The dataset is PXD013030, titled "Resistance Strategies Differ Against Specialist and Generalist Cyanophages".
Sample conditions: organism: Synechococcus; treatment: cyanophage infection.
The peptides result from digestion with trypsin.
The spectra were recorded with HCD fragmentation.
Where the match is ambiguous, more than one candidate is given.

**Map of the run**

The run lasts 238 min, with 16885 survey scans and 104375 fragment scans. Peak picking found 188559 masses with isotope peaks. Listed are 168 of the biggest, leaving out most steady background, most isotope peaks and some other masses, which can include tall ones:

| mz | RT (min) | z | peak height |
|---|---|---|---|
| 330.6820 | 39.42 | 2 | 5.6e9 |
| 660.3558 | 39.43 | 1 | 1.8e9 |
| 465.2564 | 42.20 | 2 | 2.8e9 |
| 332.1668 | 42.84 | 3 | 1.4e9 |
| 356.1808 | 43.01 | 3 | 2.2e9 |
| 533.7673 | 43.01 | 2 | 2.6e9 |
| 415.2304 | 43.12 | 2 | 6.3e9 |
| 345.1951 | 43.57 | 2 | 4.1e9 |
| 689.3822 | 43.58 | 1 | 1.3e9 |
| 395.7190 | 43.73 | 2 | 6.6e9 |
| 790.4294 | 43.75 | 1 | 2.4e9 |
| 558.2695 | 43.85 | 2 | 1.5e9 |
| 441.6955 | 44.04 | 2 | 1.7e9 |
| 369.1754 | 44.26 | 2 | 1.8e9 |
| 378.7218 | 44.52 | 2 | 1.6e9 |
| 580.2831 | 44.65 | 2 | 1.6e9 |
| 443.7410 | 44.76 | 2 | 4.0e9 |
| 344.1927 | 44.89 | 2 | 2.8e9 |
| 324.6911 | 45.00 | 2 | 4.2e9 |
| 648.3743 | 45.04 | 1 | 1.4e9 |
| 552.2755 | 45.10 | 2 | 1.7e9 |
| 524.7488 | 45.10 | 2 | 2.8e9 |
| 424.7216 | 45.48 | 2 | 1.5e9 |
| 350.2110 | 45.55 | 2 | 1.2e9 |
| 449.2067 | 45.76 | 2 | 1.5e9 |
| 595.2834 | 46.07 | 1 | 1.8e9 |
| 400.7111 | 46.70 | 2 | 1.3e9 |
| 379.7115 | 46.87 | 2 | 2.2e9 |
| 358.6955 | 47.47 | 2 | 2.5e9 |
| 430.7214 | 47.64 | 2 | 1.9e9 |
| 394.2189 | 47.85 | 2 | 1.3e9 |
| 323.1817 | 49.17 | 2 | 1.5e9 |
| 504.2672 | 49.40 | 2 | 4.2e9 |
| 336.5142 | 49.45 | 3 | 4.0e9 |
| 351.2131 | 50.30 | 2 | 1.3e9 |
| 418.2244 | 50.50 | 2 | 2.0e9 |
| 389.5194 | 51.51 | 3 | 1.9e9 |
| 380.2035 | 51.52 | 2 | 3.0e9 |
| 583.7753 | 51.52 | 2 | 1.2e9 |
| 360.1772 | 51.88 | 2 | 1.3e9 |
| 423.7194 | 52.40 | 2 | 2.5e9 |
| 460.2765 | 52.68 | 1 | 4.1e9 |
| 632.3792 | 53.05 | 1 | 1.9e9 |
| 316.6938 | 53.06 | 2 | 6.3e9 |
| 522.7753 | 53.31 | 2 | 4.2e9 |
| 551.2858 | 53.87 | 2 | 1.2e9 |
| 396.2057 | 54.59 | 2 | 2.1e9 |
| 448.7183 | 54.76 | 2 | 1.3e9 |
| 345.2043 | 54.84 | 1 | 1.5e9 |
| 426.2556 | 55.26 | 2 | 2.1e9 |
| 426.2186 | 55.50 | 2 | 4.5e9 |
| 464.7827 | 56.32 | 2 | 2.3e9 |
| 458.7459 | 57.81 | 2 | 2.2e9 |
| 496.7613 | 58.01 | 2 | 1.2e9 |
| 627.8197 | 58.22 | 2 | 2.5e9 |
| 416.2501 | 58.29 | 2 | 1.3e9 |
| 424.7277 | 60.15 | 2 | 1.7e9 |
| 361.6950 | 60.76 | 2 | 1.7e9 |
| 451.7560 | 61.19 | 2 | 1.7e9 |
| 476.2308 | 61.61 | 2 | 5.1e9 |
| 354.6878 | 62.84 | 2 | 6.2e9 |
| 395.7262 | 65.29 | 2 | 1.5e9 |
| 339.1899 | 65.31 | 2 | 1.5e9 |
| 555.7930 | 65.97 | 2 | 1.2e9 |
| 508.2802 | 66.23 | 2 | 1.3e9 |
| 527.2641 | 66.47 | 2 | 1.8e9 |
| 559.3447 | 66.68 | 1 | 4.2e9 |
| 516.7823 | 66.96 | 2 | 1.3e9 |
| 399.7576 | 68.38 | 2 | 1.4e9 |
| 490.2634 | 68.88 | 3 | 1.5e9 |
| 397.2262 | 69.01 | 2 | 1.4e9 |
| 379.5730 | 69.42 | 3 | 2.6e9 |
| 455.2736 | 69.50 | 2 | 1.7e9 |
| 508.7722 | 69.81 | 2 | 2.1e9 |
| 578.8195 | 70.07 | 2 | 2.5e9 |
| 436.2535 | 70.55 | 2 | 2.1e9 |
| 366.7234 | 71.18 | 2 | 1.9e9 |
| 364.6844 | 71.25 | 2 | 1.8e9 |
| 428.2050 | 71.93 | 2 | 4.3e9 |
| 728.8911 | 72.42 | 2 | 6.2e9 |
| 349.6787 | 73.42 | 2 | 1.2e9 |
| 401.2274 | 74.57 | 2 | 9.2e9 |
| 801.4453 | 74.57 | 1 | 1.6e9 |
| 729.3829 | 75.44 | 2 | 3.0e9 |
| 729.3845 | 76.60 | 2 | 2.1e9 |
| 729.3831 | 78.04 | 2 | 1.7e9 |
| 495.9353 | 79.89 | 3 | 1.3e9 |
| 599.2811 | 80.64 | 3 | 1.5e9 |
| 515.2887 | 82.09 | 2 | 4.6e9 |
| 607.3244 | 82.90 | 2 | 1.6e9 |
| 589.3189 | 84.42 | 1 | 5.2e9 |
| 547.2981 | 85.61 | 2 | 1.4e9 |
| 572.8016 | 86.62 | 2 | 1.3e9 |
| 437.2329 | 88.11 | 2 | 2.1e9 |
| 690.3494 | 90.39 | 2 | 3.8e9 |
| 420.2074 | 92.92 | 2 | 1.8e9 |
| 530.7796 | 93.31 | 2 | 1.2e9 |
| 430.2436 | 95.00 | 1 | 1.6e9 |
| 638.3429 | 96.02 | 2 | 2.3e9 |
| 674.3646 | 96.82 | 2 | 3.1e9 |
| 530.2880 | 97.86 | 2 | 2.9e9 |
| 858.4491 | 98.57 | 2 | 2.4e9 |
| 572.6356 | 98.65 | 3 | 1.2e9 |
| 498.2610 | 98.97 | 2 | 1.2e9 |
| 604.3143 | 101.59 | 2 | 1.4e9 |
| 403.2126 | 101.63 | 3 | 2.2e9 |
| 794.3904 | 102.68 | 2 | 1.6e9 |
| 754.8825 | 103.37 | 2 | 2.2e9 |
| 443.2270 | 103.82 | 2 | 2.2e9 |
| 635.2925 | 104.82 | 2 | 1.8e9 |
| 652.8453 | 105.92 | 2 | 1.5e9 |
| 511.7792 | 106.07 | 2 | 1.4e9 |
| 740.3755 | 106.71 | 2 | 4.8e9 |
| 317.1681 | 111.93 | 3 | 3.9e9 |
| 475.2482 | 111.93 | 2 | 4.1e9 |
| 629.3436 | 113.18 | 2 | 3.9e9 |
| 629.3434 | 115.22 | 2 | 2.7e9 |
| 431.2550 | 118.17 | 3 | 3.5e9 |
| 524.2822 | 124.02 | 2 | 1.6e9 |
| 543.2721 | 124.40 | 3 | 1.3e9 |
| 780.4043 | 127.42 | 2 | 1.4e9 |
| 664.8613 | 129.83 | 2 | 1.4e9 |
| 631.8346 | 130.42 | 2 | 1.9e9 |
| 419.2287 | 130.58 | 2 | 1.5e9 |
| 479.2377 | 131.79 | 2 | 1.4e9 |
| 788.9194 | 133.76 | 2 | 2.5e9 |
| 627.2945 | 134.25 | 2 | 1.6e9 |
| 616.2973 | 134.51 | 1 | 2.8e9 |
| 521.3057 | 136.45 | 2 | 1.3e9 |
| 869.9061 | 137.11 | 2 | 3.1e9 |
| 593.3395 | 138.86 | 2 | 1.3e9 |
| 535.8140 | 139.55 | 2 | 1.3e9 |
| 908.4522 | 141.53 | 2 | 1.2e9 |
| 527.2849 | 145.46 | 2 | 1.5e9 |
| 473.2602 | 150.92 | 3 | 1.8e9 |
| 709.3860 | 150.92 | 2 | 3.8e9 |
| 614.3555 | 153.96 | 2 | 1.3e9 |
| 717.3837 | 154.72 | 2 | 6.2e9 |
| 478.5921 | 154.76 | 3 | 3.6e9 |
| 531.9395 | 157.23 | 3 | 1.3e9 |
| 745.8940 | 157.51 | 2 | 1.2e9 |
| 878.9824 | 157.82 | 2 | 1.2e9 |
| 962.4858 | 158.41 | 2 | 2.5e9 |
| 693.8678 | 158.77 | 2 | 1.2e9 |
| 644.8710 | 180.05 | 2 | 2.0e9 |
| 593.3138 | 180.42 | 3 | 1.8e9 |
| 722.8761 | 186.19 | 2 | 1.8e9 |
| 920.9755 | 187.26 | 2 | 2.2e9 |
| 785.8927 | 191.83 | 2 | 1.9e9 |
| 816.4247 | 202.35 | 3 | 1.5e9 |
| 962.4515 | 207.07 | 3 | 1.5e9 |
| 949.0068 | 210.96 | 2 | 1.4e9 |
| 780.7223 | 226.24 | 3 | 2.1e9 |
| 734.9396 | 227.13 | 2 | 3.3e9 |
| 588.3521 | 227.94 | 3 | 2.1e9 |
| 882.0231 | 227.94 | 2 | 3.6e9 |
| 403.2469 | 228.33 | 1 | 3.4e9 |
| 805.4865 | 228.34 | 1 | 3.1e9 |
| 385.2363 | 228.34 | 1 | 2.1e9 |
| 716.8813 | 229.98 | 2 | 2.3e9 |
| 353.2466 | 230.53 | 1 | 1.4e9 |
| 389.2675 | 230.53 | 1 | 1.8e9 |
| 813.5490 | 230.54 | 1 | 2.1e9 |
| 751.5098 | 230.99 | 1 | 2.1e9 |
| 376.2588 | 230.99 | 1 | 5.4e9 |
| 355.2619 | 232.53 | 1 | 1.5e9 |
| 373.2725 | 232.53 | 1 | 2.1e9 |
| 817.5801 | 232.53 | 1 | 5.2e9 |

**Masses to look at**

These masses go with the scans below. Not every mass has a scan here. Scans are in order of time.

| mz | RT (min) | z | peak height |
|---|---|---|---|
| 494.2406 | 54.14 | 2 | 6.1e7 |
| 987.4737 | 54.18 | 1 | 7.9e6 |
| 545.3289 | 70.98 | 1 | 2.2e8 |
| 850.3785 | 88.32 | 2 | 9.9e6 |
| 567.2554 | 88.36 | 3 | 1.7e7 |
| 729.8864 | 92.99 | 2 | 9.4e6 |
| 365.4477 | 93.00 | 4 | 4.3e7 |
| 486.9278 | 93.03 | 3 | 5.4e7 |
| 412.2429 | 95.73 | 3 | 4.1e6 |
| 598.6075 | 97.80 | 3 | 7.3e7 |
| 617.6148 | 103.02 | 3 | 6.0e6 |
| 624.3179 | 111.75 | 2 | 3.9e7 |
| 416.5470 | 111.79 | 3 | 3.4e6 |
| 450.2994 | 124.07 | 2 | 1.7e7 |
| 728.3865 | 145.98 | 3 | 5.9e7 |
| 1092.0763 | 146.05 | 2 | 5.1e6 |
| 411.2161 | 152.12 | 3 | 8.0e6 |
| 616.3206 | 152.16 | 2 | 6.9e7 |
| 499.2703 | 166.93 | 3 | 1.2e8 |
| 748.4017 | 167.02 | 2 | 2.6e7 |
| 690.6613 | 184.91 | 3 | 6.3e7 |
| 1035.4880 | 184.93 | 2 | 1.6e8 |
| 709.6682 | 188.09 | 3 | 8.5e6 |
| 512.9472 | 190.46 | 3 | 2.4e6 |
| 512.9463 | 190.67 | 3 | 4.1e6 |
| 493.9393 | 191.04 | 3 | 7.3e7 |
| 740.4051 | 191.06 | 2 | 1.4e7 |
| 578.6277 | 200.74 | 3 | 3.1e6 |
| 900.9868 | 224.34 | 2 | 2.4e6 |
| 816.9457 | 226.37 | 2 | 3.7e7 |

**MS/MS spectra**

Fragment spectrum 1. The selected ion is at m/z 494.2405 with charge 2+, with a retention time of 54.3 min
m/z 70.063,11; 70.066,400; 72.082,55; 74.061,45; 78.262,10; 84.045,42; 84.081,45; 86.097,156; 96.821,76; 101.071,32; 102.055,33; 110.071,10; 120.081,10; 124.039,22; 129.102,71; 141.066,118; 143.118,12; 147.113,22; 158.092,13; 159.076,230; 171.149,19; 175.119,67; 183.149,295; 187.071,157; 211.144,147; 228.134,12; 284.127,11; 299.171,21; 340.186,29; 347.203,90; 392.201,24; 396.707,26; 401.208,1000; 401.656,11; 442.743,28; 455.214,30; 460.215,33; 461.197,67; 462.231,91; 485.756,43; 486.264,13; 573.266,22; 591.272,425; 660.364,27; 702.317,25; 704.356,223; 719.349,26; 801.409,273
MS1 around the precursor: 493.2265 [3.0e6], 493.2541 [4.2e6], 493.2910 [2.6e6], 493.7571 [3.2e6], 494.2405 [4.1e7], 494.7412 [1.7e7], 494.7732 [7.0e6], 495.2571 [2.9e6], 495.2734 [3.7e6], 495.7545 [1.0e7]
What it could be:
1) GEPLEDTAR | 0.99
Peak annotations: 70.066 (P immonium), 74.061 (T immonium), 84.045 (E-H2O immonium), 86.097 (L/I immonium), 102.055 (E immonium), 158.092 (y1-NH3), 159.076 (a2), 175.119 (y1), 183.149 (int. PL-CO), 187.071 (b2), 211.144 (int. PL), 284.127 (b3), 340.186 (int. EPL), 347.203 (y3), 392.201 (y7-H2O(2+)), 401.208 (y7(2+)), 455.214 (int. PLED), 462.231 (y4), 573.266 (y5-H2O), 591.272 (y5), 704.356 (y6), 801.409 (y7)

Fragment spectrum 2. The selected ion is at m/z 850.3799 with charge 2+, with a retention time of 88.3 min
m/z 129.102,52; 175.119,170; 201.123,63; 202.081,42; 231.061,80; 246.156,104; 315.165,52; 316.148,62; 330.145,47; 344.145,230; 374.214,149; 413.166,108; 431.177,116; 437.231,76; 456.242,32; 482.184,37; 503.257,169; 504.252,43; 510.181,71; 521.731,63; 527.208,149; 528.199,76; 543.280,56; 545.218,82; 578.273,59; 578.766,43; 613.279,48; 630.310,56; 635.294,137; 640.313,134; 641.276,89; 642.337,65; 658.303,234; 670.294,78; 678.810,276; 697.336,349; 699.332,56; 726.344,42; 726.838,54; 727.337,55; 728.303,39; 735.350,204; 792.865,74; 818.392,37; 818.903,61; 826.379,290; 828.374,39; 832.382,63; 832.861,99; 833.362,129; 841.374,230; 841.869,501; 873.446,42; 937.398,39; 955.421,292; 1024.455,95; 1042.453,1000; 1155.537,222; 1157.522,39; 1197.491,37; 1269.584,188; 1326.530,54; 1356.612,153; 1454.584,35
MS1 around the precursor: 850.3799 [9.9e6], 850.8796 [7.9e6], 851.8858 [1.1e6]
What it could be:
1) DDLSNLSEEGHEQAR | 0.99
Peak annotations: 175.119 (y1), 201.123 (int. LS), 202.081 (int. SN), 231.061 (b2), 246.156 (y2), 315.165 (int. LSN), 316.148 (a3), 344.145 (b3), 374.214 (y3), 413.166 (b4-H2O), 431.177 (b4), 503.257 (y4), 521.731 (y9(2+)), 527.208 (b5-H2O), 545.218 (b5), 578.273 (y10(2+)), 630.310 (a6), 635.294 (y11(2+)), 640.313 (y5), 641.276 (b6-NH3), 658.303 (b6), 670.294 (y12-NH3(2+)), 678.810 (y12(2+)), 697.336 (y6), 726.344 (y13-H2O(2+)), 726.838 (y13-NH3(2+)), 727.337 (y13-NH3(2+) isotope), 728.303 (b7-NH3), 735.350 (y13(2+)), 792.865 (y14(2+)), 826.379 (y7), 841.374 (prec-H2O(2+)), 841.869 (prec-NH3(2+)), 955.421 (y8), 1042.453 (y9), 1155.537 (y10), 1197.491 (b11), 1269.584 (y11), 1356.612 (y12)

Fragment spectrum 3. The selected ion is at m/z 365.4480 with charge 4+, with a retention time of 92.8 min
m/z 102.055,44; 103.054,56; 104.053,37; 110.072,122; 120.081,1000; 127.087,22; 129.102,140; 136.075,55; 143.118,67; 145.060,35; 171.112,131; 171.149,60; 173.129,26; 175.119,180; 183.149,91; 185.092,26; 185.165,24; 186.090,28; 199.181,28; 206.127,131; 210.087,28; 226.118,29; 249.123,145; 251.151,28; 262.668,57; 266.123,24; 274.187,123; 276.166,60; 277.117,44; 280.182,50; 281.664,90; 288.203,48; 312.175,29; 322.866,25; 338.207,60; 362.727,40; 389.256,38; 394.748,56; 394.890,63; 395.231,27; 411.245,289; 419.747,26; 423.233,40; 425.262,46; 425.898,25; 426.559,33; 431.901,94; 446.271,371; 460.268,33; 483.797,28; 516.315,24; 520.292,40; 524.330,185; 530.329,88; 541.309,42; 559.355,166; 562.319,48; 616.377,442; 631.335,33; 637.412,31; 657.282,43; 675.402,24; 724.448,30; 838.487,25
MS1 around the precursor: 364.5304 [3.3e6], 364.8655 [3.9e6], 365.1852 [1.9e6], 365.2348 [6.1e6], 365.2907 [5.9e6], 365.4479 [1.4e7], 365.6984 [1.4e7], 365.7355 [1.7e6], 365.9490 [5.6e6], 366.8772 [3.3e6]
What it could be:
1) FETDKNSLLHVR | 0.99
Peak annotations: 102.055 (E immonium), 110.072 (H immonium), 120.081 (F immonium), 175.119 (y1), 206.127 (y3(2+)), 249.123 (a2), 251.151 (int. LH), 262.668 (y4(2+)), 274.187 (y2), 277.117 (b2), 322.866 (y8(3+)), 362.727 (y6(2+)), 394.890 (y10(3+)), 411.245 (y3), 419.747 (y7(2+)), 483.797 (y8(2+)), 524.330 (y4), 541.309 (y9(2+)), 637.412 (y5), 724.448 (y6), 838.487 (y7)

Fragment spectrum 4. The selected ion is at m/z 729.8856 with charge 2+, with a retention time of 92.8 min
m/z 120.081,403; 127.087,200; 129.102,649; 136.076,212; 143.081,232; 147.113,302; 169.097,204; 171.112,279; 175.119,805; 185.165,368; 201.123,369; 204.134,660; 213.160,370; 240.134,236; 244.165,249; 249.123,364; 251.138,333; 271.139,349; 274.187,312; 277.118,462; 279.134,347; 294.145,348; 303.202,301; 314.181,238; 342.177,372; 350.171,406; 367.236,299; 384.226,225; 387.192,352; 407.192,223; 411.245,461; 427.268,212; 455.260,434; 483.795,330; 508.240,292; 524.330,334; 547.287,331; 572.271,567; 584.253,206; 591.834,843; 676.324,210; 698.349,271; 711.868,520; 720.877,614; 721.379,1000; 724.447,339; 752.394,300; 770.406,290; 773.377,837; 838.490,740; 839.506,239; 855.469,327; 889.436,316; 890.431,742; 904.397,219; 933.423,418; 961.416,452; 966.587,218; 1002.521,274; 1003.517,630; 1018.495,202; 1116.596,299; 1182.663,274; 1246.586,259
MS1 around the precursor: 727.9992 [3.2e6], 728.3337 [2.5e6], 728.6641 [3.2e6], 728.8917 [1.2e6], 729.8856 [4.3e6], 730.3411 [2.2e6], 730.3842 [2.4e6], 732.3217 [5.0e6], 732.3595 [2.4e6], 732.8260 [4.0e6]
The same neutral mass as scan 3, at another charge and at about the same time. Recurring here: that scan's b2, y1, y2, y3, y4, y6, y7 and y8(2+).
What it could be:
1) FETDKNSLLHVR | 0.99
Peak annotations: 120.081 (F immonium), 175.119 (y1), 249.123 (a2), 274.187 (y2), 277.118 (b2), 350.171 (a3), 411.245 (y3), 483.795 (y8(2+)), 524.330 (y4), 591.834 (y10(2+)), 720.877 (prec-H2O(2+)), 721.379 (prec-NH3(2+)), 724.447 (y6), 838.490 (y7), 966.587 (y8), 1182.663 (y10)

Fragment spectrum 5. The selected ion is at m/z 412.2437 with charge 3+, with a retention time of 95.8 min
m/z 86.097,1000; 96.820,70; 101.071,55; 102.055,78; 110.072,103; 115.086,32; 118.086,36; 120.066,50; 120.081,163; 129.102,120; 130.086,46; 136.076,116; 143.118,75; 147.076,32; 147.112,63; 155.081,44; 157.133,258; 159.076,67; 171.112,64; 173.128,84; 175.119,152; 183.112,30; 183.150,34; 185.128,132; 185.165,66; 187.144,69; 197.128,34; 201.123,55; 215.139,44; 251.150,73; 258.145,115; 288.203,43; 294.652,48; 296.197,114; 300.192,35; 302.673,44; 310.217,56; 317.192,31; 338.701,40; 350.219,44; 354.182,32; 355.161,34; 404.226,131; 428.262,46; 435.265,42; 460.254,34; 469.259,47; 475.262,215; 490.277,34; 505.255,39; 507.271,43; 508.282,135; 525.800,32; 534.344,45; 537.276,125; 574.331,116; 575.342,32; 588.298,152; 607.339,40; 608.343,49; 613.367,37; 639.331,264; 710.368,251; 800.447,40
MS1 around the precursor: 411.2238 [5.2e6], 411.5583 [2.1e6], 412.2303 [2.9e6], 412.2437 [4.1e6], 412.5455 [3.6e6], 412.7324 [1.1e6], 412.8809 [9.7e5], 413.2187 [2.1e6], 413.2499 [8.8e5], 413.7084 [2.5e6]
What it could be:
1) ALLHVIPEQSK | 0.90
Peak annotations: 86.097 (L/I immonium), 101.071 (Q immonium), 102.055 (E immonium), 110.072 (H immonium), 129.102 (y1-H2O), 130.086 (y1-NH3), 147.112 (y1), 157.133 (a2), 185.128 (b2), 294.652 (y5(2+)), 350.219 (int. LHV), 355.161 (int. PEQ), 428.262 (b8-H2O(2+)), 460.254 (y8-H2O(2+)), 469.259 (y8(2+)), 525.800 (y9(2+)), 534.344 (b5), 588.298 (y5), 800.447 (y7)

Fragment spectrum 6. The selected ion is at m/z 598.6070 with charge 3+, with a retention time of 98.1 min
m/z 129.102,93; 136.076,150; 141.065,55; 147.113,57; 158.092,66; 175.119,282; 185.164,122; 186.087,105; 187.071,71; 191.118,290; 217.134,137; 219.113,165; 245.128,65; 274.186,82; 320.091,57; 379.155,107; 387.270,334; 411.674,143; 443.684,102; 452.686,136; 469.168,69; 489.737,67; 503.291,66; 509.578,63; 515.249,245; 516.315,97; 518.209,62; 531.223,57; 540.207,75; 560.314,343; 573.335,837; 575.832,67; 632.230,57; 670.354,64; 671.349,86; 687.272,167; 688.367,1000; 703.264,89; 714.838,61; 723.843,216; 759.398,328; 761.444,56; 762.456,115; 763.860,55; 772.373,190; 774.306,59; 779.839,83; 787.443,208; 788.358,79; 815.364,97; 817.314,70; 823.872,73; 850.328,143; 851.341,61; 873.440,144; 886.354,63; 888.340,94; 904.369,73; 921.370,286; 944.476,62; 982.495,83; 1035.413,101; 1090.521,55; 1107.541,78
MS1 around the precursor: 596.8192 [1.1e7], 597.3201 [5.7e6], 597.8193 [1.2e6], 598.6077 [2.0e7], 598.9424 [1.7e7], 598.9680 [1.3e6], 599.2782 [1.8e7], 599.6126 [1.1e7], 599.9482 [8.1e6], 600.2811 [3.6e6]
What it could be:
1) FADSHEYANADGELVR | 0.99
Peak annotations: 136.076 (Y immonium), 158.092 (y1-NH3), 175.119 (y1), 186.087 (int. AN), 187.071 (int. AD), 191.118 (a2), 219.113 (b2), 274.186 (y2), 387.270 (y3), 469.168 (int. DSHE), 516.315 (y4), 518.209 (b9(2+)), 573.335 (y5), 670.354 (y6-H2O), 687.272 (b6), 688.367 (y6), 759.398 (y7), 779.839 (y14-NH3(2+)), 788.358 (y14(2+)), 815.364 (y15-NH3(2+)), 823.872 (y15(2+)), 850.328 (b7), 873.440 (y8), 921.370 (b8), 944.476 (y9), 1035.413 (b9), 1090.521 (y10-NH3), 1107.541 (y10)

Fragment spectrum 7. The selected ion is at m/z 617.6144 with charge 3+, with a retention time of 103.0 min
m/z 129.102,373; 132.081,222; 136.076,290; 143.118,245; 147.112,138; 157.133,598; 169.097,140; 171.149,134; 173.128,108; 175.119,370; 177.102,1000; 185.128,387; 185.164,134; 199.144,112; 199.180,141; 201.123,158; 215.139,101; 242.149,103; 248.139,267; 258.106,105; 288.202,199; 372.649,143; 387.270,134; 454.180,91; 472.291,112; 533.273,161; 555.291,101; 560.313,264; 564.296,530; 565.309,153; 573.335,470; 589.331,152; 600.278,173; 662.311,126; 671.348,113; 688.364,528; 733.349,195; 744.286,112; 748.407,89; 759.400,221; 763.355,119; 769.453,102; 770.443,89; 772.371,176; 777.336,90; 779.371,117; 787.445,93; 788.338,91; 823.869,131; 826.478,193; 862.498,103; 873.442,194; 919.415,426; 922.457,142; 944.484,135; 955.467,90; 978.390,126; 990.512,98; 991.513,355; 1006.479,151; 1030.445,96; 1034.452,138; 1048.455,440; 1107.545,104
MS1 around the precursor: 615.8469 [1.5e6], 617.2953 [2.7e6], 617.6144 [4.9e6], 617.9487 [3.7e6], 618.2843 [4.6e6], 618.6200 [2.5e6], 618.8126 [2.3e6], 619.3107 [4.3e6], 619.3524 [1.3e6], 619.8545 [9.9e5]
Compared with scan 6, this peptide measures about 57.02 Da heavier. The peaks in common include scan 6's y3, y5, y6, y7, y8, y9, y10 and y15(2+). Shifted by that mass: that scan's b6 to 744.286, b8 to 978.390.
What it could be:
1) [+57.0215]-FADSHEYANADGELVR | 0.75
2) FADSH[+57.0215]EYANADGELVR | 0.05
Peak annotations under the best match: 136.076 (Y immonium), 175.119 (y1), 177.102 (a1), 248.139 (a2), 372.649 (b6(2+)), 387.270 (y3), 454.180 (b7(2+)), 573.335 (y5), 671.348 (y6-NH3), 688.364 (y6), 744.286 (b6), 759.400 (y7), 823.869 (y15(2+)), 873.442 (y8), 944.484 (y9), 978.390 (b8), 1107.545 (y10)

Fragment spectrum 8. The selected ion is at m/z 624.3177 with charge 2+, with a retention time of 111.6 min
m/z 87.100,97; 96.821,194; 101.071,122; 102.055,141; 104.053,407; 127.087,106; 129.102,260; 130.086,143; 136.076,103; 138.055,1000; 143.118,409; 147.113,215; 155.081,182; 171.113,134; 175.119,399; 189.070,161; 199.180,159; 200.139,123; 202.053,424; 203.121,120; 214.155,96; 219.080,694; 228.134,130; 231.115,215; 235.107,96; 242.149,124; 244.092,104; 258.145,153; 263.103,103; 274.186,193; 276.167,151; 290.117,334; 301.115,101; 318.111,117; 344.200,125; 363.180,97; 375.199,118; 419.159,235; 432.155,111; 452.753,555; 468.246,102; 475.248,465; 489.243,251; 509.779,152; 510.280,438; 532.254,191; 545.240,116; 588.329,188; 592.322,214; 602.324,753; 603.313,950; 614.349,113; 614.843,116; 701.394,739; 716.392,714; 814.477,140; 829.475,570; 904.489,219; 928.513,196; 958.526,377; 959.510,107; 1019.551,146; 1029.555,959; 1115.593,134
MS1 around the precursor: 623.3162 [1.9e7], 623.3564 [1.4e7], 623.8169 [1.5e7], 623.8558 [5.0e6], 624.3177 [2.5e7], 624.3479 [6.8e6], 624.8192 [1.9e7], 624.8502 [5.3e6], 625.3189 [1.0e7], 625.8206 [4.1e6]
What it could be:
1) AM[+15.9949]AELIAEEVR | 0.99
Peak annotations: 102.055 (E immonium), 104.053 (M immonium), 155.081 (b2-CH4SO), 175.119 (y1), 219.080 (b2), 274.186 (y2), 290.117 (b3), 419.159 (b4), 468.246 (b5-CH4SO), 592.322 (prec-CH4SO(2+)), 603.313 (y5), 716.392 (y6), 829.475 (y7), 958.526 (y8), 1029.555 (y9)

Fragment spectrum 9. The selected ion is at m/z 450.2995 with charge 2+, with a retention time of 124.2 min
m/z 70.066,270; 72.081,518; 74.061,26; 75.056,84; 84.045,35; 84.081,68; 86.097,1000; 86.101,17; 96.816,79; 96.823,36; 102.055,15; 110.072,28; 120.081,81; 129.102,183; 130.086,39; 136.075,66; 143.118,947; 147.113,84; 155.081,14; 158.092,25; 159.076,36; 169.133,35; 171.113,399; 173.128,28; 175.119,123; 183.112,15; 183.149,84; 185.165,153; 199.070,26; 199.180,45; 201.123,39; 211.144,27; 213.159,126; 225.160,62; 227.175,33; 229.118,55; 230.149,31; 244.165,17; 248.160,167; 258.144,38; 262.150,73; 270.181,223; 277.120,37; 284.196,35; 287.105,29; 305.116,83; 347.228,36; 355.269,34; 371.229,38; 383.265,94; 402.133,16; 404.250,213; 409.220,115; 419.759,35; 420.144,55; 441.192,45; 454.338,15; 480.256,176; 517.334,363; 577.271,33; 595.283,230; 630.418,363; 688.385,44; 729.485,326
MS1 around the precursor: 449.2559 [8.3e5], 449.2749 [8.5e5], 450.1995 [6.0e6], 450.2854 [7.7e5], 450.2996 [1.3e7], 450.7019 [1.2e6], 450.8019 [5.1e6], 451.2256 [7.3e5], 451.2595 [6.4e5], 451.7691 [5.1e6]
What it could be:
1) GIVLIGVTK | 0.99
Peak annotations: 72.081 (V immonium), 74.061 (T immonium), 84.081 (K-NH3 immonium), 86.097 (L/I immonium), 129.102 (y1-H2O), 130.086 (y1-NH3), 143.118 (a2), 147.113 (y1), 171.113 (b2), 173.128 (int. VT-CO), 183.112 (int. VT-H2O), 185.165 (int. IV-CO), 199.180 (int. LI-CO), 201.123 (int. VT), 213.159 (int. IV), 227.175 (int. LI), 230.149 (y2-H2O), 248.160 (y2), 258.144 (int. GVT), 270.181 (b3), 284.196 (int. LIG), 347.228 (y3), 355.269 (a4), 371.229 (int. IGVT), 383.265 (b4), 404.250 (y4), 517.334 (y5), 630.418 (y6), 729.485 (y7)

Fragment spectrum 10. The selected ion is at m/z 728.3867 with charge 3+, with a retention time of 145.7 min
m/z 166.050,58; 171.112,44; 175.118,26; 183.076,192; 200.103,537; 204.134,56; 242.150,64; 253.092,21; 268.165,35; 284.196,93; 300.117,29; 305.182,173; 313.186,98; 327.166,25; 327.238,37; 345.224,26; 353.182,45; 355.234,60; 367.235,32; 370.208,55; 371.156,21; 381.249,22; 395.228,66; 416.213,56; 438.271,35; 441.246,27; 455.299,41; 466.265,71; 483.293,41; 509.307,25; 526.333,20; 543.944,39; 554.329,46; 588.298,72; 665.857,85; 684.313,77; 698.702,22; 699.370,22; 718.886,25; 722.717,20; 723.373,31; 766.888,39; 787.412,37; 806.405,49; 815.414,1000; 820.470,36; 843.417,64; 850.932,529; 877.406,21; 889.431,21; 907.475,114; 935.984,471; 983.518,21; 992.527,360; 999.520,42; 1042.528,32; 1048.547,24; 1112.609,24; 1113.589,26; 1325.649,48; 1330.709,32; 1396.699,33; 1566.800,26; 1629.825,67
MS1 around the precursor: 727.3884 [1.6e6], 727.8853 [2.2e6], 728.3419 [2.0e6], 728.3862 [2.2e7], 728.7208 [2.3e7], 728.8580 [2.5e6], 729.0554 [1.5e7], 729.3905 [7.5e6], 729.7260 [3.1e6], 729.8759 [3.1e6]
What it could be:
1) AQLGLAPSDAFIRPSAPADTGK | 0.99
Peak annotations: 171.112 (int. LG), 183.076 (b2-NH3), 200.103 (b2), 204.134 (y2), 242.150 (int. QL), 284.196 (int. LGL), 300.117 (int. PSD), 305.182 (y3), 313.186 (b3), 327.166 (int. SAPA), 353.182 (b4-NH3), 355.234 (int. LGLA), 370.208 (b4), 371.156 (int. APSD), 455.299 (a5), 466.265 (b5-NH3), 483.293 (b5), 526.333 (a6), 554.329 (b6), 588.298 (y6), 665.857 (y13(2+)), 722.717 (prec-NH3(3+)), 723.373 (y14(2+)), 766.888 (y15(2+)), 806.405 (y16-H2O(2+)), 815.414 (y16(2+)), 843.417 (y9), 850.932 (y17(2+)), 907.475 (y18(2+)), 935.984 (y19(2+)), 983.518 (y20-H2O(2+)), 992.527 (y20(2+)), 999.520 (y10), 1112.609 (y11), 1330.709 (y13), 1629.825 (y16)

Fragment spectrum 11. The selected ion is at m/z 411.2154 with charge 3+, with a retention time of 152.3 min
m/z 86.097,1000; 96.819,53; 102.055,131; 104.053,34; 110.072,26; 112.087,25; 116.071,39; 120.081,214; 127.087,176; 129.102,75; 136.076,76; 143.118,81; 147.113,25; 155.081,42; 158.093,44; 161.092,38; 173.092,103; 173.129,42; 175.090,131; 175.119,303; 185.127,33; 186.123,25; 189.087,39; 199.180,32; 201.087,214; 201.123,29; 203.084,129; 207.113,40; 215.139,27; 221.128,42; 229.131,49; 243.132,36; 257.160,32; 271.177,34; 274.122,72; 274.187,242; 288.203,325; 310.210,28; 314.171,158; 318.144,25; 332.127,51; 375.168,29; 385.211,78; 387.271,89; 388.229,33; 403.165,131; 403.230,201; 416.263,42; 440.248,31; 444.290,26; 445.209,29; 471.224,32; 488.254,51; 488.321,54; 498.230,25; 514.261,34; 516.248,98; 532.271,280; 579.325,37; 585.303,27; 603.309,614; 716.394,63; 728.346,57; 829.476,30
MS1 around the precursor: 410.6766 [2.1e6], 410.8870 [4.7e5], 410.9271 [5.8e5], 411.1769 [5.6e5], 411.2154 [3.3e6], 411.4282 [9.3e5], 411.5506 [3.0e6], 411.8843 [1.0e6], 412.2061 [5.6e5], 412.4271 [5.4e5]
Against scan 8, this peptide measures about 16.00 Da lighter. The peaks in common include that scan's y1, y2, y5, y6 and y7. Shifted by that mass: scan 8's b2 to 203.084, b3 to 274.122, b4 to 403.165.
What it could be:
1) AMAELIAEEVR | 0.99
Peak annotations: 86.097 (L/I immonium), 102.055 (E immonium), 104.053 (M immonium), 112.087 (R-NH3 immonium), 158.093 (y1-NH3), 173.092 (int. AE-CO), 175.090 (a2), 175.119 (y1), 185.127 (int. IA), 201.087 (int. AE), 203.084 (b2), 215.139 (int. EL-CO), 243.132 (int. EL), 257.160 (y2-NH3), 274.122 (b3), 274.187 (y2), 314.171 (int. AEL), 332.127 (int. MAE), 375.168 (a4), 403.165 (b4), 403.230 (y3), 445.209 (int. MAEL), 488.254 (a5), 514.261 (y4-H2O), 516.248 (b5), 532.271 (y4), 585.303 (y5-H2O), 603.309 (y5), 716.394 (y6), 829.476 (y7)

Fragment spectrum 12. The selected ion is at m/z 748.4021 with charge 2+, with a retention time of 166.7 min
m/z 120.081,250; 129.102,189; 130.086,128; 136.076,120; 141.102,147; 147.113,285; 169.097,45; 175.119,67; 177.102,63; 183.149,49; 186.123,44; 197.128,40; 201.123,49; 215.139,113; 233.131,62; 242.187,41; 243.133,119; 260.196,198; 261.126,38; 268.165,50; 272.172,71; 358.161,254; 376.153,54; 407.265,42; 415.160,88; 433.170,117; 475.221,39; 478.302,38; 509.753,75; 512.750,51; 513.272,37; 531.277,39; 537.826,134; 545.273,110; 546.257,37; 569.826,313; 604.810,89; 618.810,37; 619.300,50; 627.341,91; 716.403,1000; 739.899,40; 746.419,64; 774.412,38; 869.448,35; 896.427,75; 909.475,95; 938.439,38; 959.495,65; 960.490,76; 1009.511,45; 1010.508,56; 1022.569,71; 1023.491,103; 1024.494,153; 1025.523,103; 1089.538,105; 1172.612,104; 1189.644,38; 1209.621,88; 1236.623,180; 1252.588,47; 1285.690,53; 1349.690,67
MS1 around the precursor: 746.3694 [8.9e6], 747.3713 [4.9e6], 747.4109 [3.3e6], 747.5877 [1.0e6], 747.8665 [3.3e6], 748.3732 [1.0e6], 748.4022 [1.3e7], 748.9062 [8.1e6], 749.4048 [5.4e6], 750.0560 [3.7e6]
What it could be:
1) LEDIRFPM[+15.9949]AFIK | 0.99
Peak annotations: 120.081 (F immonium), 129.102 (y1-H2O), 130.086 (y1-NH3), 147.113 (y1), 215.139 (a2), 242.187 (y2-H2O), 243.133 (b2), 260.196 (y2), 358.161 (b3), 407.265 (y3), 478.302 (y4), 509.753 (b8(2+)), 537.826 (y9-CH4SO(2+)), 545.273 (b9(2+)), 569.826 (y9(2+)), 618.810 (b10(2+)), 627.341 (b5), 716.403 (prec-CH4SO(2+)), 746.419 (a6), 774.412 (b6), 1089.538 (b9), 1172.612 (b10-CH4SO), 1285.690 (b11-CH4SO), 1349.690 (b11)

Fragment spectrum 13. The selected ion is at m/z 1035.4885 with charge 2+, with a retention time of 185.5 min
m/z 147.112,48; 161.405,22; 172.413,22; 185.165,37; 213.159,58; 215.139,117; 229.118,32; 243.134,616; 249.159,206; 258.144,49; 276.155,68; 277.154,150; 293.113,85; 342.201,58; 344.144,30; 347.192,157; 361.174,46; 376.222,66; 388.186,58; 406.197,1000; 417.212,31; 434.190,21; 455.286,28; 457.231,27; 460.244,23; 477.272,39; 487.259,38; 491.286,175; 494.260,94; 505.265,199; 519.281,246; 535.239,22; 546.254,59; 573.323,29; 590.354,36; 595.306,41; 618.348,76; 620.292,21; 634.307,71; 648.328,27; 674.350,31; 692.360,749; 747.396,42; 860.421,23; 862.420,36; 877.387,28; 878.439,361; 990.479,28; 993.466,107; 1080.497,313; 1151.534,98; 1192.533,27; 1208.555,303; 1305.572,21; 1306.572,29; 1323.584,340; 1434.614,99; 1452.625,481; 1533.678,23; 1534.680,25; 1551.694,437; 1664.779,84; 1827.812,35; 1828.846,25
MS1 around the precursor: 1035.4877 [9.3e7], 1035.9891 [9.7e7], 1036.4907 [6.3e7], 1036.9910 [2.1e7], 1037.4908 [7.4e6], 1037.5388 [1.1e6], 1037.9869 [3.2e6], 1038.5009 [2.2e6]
What it could be:
1) IEYIVEDGASDWPTFAEK | 0.99
Peak annotations: 147.112 (y1), 185.165 (int. IV-CO), 213.159 (int. IV), 215.139 (a2), 229.118 (int. VE), 243.134 (b2), 249.159 (int. YI-CO), 258.144 (y2-H2O), 276.155 (y2), 277.154 (int. YI), 293.113 (int. EY), 342.201 (int. IVE), 344.144 (int. VED), 347.192 (y3), 376.222 (int. YIV), 388.186 (b3-H2O), 406.197 (b3), 417.212 (int. PTFA), 457.231 (int. IVED), 491.286 (a4), 494.260 (y4), 505.265 (int. EYIV), 519.281 (b4), 546.254 (int. PTFAE), 590.354 (a5), 595.306 (y5), 618.348 (b5), 674.350 (y6-H2O), 692.360 (y6), 747.396 (b6), 860.421 (y7-H2O), 862.420 (b7), 878.439 (y7), 990.479 (b9), 993.466 (y8), 1080.497 (y9), 1151.534 (y10), 1192.533 (b11), 1208.555 (y11), 1305.572 (y12-H2O), 1306.572 (y12-H2O isotope), 1323.584 (y12), 1434.614 (y13-H2O), 1452.625 (y13), 1533.678 (y14-H2O), 1534.680 (y14-NH3), 1551.694 (y14), 1664.779 (y15)

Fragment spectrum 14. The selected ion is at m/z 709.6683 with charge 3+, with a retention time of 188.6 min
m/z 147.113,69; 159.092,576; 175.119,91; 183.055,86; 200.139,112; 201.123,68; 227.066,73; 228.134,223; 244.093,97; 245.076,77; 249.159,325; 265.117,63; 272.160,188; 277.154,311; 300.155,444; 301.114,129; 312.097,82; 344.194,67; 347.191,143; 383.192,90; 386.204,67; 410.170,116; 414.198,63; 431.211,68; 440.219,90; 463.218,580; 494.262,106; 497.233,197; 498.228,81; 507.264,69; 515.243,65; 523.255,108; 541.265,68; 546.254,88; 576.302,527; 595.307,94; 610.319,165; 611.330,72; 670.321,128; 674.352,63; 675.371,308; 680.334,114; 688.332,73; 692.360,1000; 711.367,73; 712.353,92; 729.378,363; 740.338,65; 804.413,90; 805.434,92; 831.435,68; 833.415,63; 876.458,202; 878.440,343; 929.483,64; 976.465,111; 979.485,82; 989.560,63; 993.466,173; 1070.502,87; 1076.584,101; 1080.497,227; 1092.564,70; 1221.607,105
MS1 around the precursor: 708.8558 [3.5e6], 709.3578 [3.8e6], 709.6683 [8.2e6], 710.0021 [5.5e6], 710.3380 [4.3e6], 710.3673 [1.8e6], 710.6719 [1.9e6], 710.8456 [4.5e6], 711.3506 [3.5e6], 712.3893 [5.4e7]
Against scan 13, the neutral mass is about 57.02 Da heavier. Recurring here: that scan's y1, y3, y4, y5, y6, y7, y8 and y9. Shifted by that mass: that scan's b2 to 300.155, b3 to 463.218, b4 to 576.302, b5 to 675.371, b6 to 804.413.
What it could be:
1) [+57.0215]-IEYIVEDGASDWPTFAEK | 0.75
Peak annotations: 147.113 (y1), 159.092 (W immonium), 227.066 (int. ED-H2O), 244.093 (int. DGA), 245.076 (int. ED), 249.159 (int. YI-CO), 272.160 (a2), 277.154 (int. YI), 300.155 (b2), 347.191 (y3), 431.211 (y7-NH3(2+)), 463.218 (b3), 494.262 (y4), 497.233 (y8(2+)), 546.254 (int. PTFAE), 576.302 (b4), 595.307 (y5), 674.352 (y6-H2O), 675.371 (b5), 692.360 (y6), 804.413 (b6), 878.440 (y7), 976.465 (b8), 993.466 (y8), 1080.497 (y9)

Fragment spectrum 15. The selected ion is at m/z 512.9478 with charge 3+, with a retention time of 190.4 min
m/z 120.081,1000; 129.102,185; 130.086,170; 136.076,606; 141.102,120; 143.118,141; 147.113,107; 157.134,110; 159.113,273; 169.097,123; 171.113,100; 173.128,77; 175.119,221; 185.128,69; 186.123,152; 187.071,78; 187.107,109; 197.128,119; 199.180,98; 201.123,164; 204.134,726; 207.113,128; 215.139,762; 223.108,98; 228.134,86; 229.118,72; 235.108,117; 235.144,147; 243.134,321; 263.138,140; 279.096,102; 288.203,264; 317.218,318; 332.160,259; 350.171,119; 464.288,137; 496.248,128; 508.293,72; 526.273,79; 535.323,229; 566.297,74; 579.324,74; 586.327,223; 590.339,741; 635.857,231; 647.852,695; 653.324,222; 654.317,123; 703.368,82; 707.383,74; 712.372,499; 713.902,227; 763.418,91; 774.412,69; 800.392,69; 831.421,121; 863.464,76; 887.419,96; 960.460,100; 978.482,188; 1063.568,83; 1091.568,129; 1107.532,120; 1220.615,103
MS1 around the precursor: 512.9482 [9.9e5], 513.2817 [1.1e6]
What it could be: none found

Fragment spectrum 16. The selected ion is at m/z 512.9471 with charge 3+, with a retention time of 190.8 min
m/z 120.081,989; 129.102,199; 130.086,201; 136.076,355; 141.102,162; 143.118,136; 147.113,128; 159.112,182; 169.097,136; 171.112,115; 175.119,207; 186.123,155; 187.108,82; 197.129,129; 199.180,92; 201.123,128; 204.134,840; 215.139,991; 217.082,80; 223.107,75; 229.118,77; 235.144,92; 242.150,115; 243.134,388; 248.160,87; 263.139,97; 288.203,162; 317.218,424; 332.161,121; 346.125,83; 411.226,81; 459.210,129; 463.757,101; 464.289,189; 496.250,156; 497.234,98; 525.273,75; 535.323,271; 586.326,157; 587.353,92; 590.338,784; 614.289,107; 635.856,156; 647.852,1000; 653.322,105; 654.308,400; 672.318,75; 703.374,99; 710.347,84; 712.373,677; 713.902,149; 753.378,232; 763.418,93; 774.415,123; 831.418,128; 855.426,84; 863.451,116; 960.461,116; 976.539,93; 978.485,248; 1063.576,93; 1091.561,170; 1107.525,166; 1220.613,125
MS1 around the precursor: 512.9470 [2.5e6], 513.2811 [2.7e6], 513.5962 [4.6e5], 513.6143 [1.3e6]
What it could be: unassigned

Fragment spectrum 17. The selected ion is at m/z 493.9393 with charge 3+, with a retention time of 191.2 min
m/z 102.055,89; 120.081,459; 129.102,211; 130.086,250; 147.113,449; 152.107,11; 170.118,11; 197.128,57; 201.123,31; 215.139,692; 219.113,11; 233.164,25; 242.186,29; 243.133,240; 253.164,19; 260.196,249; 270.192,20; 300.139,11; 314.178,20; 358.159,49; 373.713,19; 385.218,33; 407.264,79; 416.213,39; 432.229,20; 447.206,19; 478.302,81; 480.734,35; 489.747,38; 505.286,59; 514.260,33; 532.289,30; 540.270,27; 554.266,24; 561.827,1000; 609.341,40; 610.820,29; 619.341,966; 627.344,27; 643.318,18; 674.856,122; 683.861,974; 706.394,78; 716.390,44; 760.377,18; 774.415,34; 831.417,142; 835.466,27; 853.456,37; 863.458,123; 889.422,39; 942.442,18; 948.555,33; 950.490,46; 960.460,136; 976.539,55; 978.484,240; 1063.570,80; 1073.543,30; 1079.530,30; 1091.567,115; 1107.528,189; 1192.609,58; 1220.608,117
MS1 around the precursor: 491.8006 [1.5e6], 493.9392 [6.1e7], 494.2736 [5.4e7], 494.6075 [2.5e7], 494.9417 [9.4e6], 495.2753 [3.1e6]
Against scan 12, this peptide measures about 15.99 Da lighter. Shared peaks include that scan's b2, b3, b5, b6, y1, y2, y3 and y4. Moved by the same mass, divided by the ion's charge: that scan's b9 to 1073.543, y9(2+) to 561.827.
What it could be:
1) LEDIRFPMAFIK | 0.99
Peak annotations: 102.055 (E immonium), 120.081 (F immonium), 129.102 (y1-H2O), 130.086 (y1-NH3), 147.113 (y1), 215.139 (a2), 219.113 (int. AF), 242.186 (y2-H2O), 243.133 (b2), 260.196 (y2), 270.192 (int. IR), 300.139 (int. PMA), 314.178 (b5(2+)), 358.159 (b3), 385.218 (int. DIR), 407.264 (y3), 447.206 (int. FPMA), 478.302 (y4), 505.286 (y8(2+)), 514.260 (int. EDIR), 532.289 (int. DIRF), 561.827 (y9(2+)), 609.341 (y5), 619.341 (y10(2+)), 627.344 (b5), 674.856 (y11-H2O(2+)), 683.861 (y11(2+)), 706.394 (y6), 774.415 (b6), 853.456 (y7), 1073.543 (b9), 1192.609 (a10), 1220.608 (b10)

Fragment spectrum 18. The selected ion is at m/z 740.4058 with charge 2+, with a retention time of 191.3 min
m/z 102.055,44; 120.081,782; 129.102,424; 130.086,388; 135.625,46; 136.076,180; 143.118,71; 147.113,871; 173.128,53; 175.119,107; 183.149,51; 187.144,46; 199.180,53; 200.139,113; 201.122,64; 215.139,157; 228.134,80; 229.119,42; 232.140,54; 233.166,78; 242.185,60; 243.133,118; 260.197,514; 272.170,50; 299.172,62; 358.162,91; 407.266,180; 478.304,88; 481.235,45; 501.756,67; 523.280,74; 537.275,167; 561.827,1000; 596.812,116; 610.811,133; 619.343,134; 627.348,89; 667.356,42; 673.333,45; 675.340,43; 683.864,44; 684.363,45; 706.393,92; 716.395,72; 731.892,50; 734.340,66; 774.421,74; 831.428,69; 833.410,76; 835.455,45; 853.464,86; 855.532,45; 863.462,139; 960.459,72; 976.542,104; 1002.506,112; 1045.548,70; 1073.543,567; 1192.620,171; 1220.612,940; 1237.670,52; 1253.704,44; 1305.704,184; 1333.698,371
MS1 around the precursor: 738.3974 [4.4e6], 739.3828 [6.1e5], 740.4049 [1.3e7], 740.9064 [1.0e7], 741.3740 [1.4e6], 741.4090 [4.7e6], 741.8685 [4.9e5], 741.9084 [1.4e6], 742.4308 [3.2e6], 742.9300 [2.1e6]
The same neutral mass as scan 17, in a different charge state and at about the same time. Shared peaks include that scan's y2, y3, y4, y6, y7, y9(2+), y10(2+) and y11(2+).
What it could be:
1) LEDIRFPMAFIK | 0.99
Peak annotations: 102.055 (E immonium), 120.081 (F immonium), 129.102 (y1-H2O), 130.086 (y1-NH3), 147.113 (y1), 201.122 (int. DI-CO), 215.139 (a2), 229.119 (int. DI), 242.185 (y2-H2O), 243.133 (b2), 260.197 (y2), 358.162 (b3), 407.266 (y3), 478.304 (y4), 501.756 (b8(2+)), 537.275 (b9(2+)), 561.827 (y9(2+)), 610.811 (b10(2+)), 619.343 (y10(2+)), 627.348 (b5), 667.356 (b11(2+)), 683.864 (y11(2+)), 684.363 (y11(2+) isotope), 706.393 (y6), 731.892 (prec-NH3(2+)), 774.421 (b6), 853.464 (y7), 1002.506 (b8), 1045.548 (a9), 1073.543 (b9), 1192.620 (a10), 1220.612 (b10), 1237.670 (y10), 1305.704 (a11), 1333.698 (b11)

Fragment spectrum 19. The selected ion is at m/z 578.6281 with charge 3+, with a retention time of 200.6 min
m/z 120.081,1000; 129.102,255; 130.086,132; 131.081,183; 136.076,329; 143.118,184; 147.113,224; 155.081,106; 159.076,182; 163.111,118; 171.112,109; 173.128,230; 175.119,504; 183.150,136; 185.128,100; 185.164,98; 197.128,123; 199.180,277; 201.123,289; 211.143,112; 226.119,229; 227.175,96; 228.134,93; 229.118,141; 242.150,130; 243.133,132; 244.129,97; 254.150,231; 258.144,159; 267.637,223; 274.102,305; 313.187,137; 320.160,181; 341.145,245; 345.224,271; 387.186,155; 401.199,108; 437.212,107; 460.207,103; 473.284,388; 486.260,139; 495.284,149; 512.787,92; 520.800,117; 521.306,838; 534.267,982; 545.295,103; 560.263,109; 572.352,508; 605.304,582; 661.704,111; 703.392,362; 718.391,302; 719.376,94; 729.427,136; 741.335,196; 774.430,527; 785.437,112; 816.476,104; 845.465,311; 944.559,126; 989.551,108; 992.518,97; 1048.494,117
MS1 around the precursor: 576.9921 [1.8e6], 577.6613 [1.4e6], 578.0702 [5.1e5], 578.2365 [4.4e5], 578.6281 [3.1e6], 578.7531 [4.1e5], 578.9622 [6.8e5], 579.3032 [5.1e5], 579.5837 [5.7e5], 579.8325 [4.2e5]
What it could be:
1) SADLVSLGSDALAPFDR | 0.99
Peak annotations: 120.081 (F immonium), 131.081 (a2), 159.076 (b2), 175.119 (y1), 258.144 (int. SLG), 267.637 (y4(2+)), 274.102 (b3), 387.186 (b4), 437.212 (y3), 486.260 (b5), 534.267 (y4), 605.304 (y5), 718.391 (y6), 1048.494 (y10)
Probable co-eluting peptide: ASLEPDQFAAMVQGIR/3 at m/z 578.29, with 345.224 (y3), 473.284 (y4), 572.352 (y5), 703.392 (y6), 774.430 (y7), 845.465 (y8)

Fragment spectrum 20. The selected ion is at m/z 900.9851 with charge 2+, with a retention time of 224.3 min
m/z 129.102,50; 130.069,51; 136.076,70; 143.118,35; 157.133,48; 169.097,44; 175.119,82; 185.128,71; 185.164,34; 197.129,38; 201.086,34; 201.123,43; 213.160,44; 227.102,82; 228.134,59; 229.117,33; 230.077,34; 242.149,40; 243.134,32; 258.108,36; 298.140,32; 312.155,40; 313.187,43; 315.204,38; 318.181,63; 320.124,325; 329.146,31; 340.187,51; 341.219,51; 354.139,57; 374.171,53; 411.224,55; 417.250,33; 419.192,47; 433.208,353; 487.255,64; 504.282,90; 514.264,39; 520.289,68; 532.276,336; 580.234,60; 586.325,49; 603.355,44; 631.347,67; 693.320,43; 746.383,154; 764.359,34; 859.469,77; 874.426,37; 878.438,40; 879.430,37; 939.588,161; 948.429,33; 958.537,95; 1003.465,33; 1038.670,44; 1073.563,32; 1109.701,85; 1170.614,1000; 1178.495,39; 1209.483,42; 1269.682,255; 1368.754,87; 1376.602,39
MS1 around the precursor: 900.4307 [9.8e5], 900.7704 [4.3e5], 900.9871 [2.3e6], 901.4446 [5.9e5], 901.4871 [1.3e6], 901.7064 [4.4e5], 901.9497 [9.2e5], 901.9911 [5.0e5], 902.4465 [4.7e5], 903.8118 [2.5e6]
What it could be:
1) DGFLVVPDVLPEPTFR | 0.90
Peak annotations: 175.119 (y1), 185.164 (int. LV-CO), 197.129 (int. VP), 213.160 (int. LV), 227.102 (int. PE), 312.155 (int. VPD), 318.181 (int. GFL), 320.124 (b3), 340.187 (int. LPE), 411.224 (int. VVPD), 417.250 (int. GFLV), 433.208 (b4), 504.282 (a5), 514.264 (b5-H2O), 520.289 (y4), 532.276 (b5), 631.347 (b6), 746.383 (y6), 859.469 (y7), 958.537 (y8), 1073.563 (y9), 1170.614 (y10), 1269.682 (y11), 1368.754 (y12)

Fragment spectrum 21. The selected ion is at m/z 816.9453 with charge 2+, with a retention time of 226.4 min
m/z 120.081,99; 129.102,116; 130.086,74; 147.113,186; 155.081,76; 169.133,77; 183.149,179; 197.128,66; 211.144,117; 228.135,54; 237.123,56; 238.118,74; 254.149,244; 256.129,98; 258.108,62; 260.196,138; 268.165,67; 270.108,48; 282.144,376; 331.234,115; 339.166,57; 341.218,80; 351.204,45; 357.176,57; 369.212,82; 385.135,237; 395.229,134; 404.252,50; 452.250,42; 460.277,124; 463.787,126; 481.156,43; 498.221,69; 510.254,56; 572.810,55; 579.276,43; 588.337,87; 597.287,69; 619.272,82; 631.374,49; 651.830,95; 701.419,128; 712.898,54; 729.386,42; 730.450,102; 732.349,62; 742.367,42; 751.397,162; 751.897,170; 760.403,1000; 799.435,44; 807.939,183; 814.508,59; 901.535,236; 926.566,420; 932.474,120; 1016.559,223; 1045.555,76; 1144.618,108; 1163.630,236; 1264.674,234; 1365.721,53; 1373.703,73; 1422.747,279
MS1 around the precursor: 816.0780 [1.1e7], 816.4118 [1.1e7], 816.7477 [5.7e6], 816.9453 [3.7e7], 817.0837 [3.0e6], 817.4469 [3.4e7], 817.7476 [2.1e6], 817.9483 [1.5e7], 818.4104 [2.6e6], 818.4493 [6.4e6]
What it could be:
1) LPGTTFDSLLQEALK | 0.99
Peak annotations: 120.081 (F immonium), 129.102 (y1-H2O), 130.086 (y1-NH3), 147.113 (y1), 155.081 (int. PG), 183.149 (a2), 211.144 (b2), 238.118 (int. PGT-H2O), 256.129 (int. PGT), 258.108 (int. QE), 260.196 (y2), 268.165 (b3), 331.234 (y3), 341.218 (a4), 351.204 (b4-H2O), 357.176 (int. PGTT), 369.212 (b4), 452.250 (b5-H2O), 460.277 (y4), 588.337 (y5), 619.272 (int. PGTTFD), 701.419 (y6), 732.349 (b7), 751.397 (y14-H2O(2+)), 751.897 (y14-NH3(2+)), 760.403 (y14(2+)), 807.939 (prec-H2O(2+)), 814.508 (y7), 901.535 (y8), 932.474 (b9), 1016.559 (y9), 1045.555 (b10), 1163.630 (y10), 1264.674 (y11), 1365.721 (y12), 1373.703 (b13), 1422.747 (y13)

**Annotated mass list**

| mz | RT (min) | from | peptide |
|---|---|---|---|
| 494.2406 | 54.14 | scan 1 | GEPLEDTAR |
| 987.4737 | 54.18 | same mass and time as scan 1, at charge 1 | GEPLEDTAR |
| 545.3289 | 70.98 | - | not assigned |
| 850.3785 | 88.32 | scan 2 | DDLSNLSEEGHEQAR |
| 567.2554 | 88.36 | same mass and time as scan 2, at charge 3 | DDLSNLSEEGHEQAR |
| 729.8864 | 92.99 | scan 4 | FETDKNSLLHVR |
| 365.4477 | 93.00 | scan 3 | FETDKNSLLHVR |
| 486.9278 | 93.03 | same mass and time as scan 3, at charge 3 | FETDKNSLLHVR |
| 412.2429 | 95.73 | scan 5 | ALLHVIPEQSK |
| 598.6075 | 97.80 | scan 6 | FADSHEYANADGELVR |
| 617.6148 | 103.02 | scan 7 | [+57.0215]-FADSHEYANADGELVR (uncertain) |
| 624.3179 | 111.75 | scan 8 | AM[+15.9949]AELIAEEVR |
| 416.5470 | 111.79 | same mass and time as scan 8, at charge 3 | AM[+15.9949]AELIAEEVR |
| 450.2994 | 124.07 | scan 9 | GIVLIGVTK |
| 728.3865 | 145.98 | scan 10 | AQLGLAPSDAFIRPSAPADTGK |
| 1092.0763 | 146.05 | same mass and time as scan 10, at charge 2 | AQLGLAPSDAFIRPSAPADTGK |
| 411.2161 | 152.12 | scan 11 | AMAELIAEEVR |
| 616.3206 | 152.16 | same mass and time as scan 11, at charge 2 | AMAELIAEEVR |
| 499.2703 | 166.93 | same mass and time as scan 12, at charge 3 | LEDIRFPM[+15.9949]AFIK |
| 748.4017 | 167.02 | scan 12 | LEDIRFPM[+15.9949]AFIK |
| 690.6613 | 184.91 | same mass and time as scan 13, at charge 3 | IEYIVEDGASDWPTFAEK |
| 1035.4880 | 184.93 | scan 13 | IEYIVEDGASDWPTFAEK |
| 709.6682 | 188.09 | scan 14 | [+57.0215]-IEYIVEDGASDWPTFAEK (uncertain) |
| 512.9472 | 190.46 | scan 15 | not assigned |
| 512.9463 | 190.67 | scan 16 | not assigned |
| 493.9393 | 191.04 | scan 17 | LEDIRFPMAFIK |
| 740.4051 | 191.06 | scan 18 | LEDIRFPMAFIK |
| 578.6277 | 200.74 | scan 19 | SADLVSLGSDALAPFDR |
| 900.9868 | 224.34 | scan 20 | DGFLVVPDVLPEPTFR |
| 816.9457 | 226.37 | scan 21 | LPGTTFDSLLQEALK |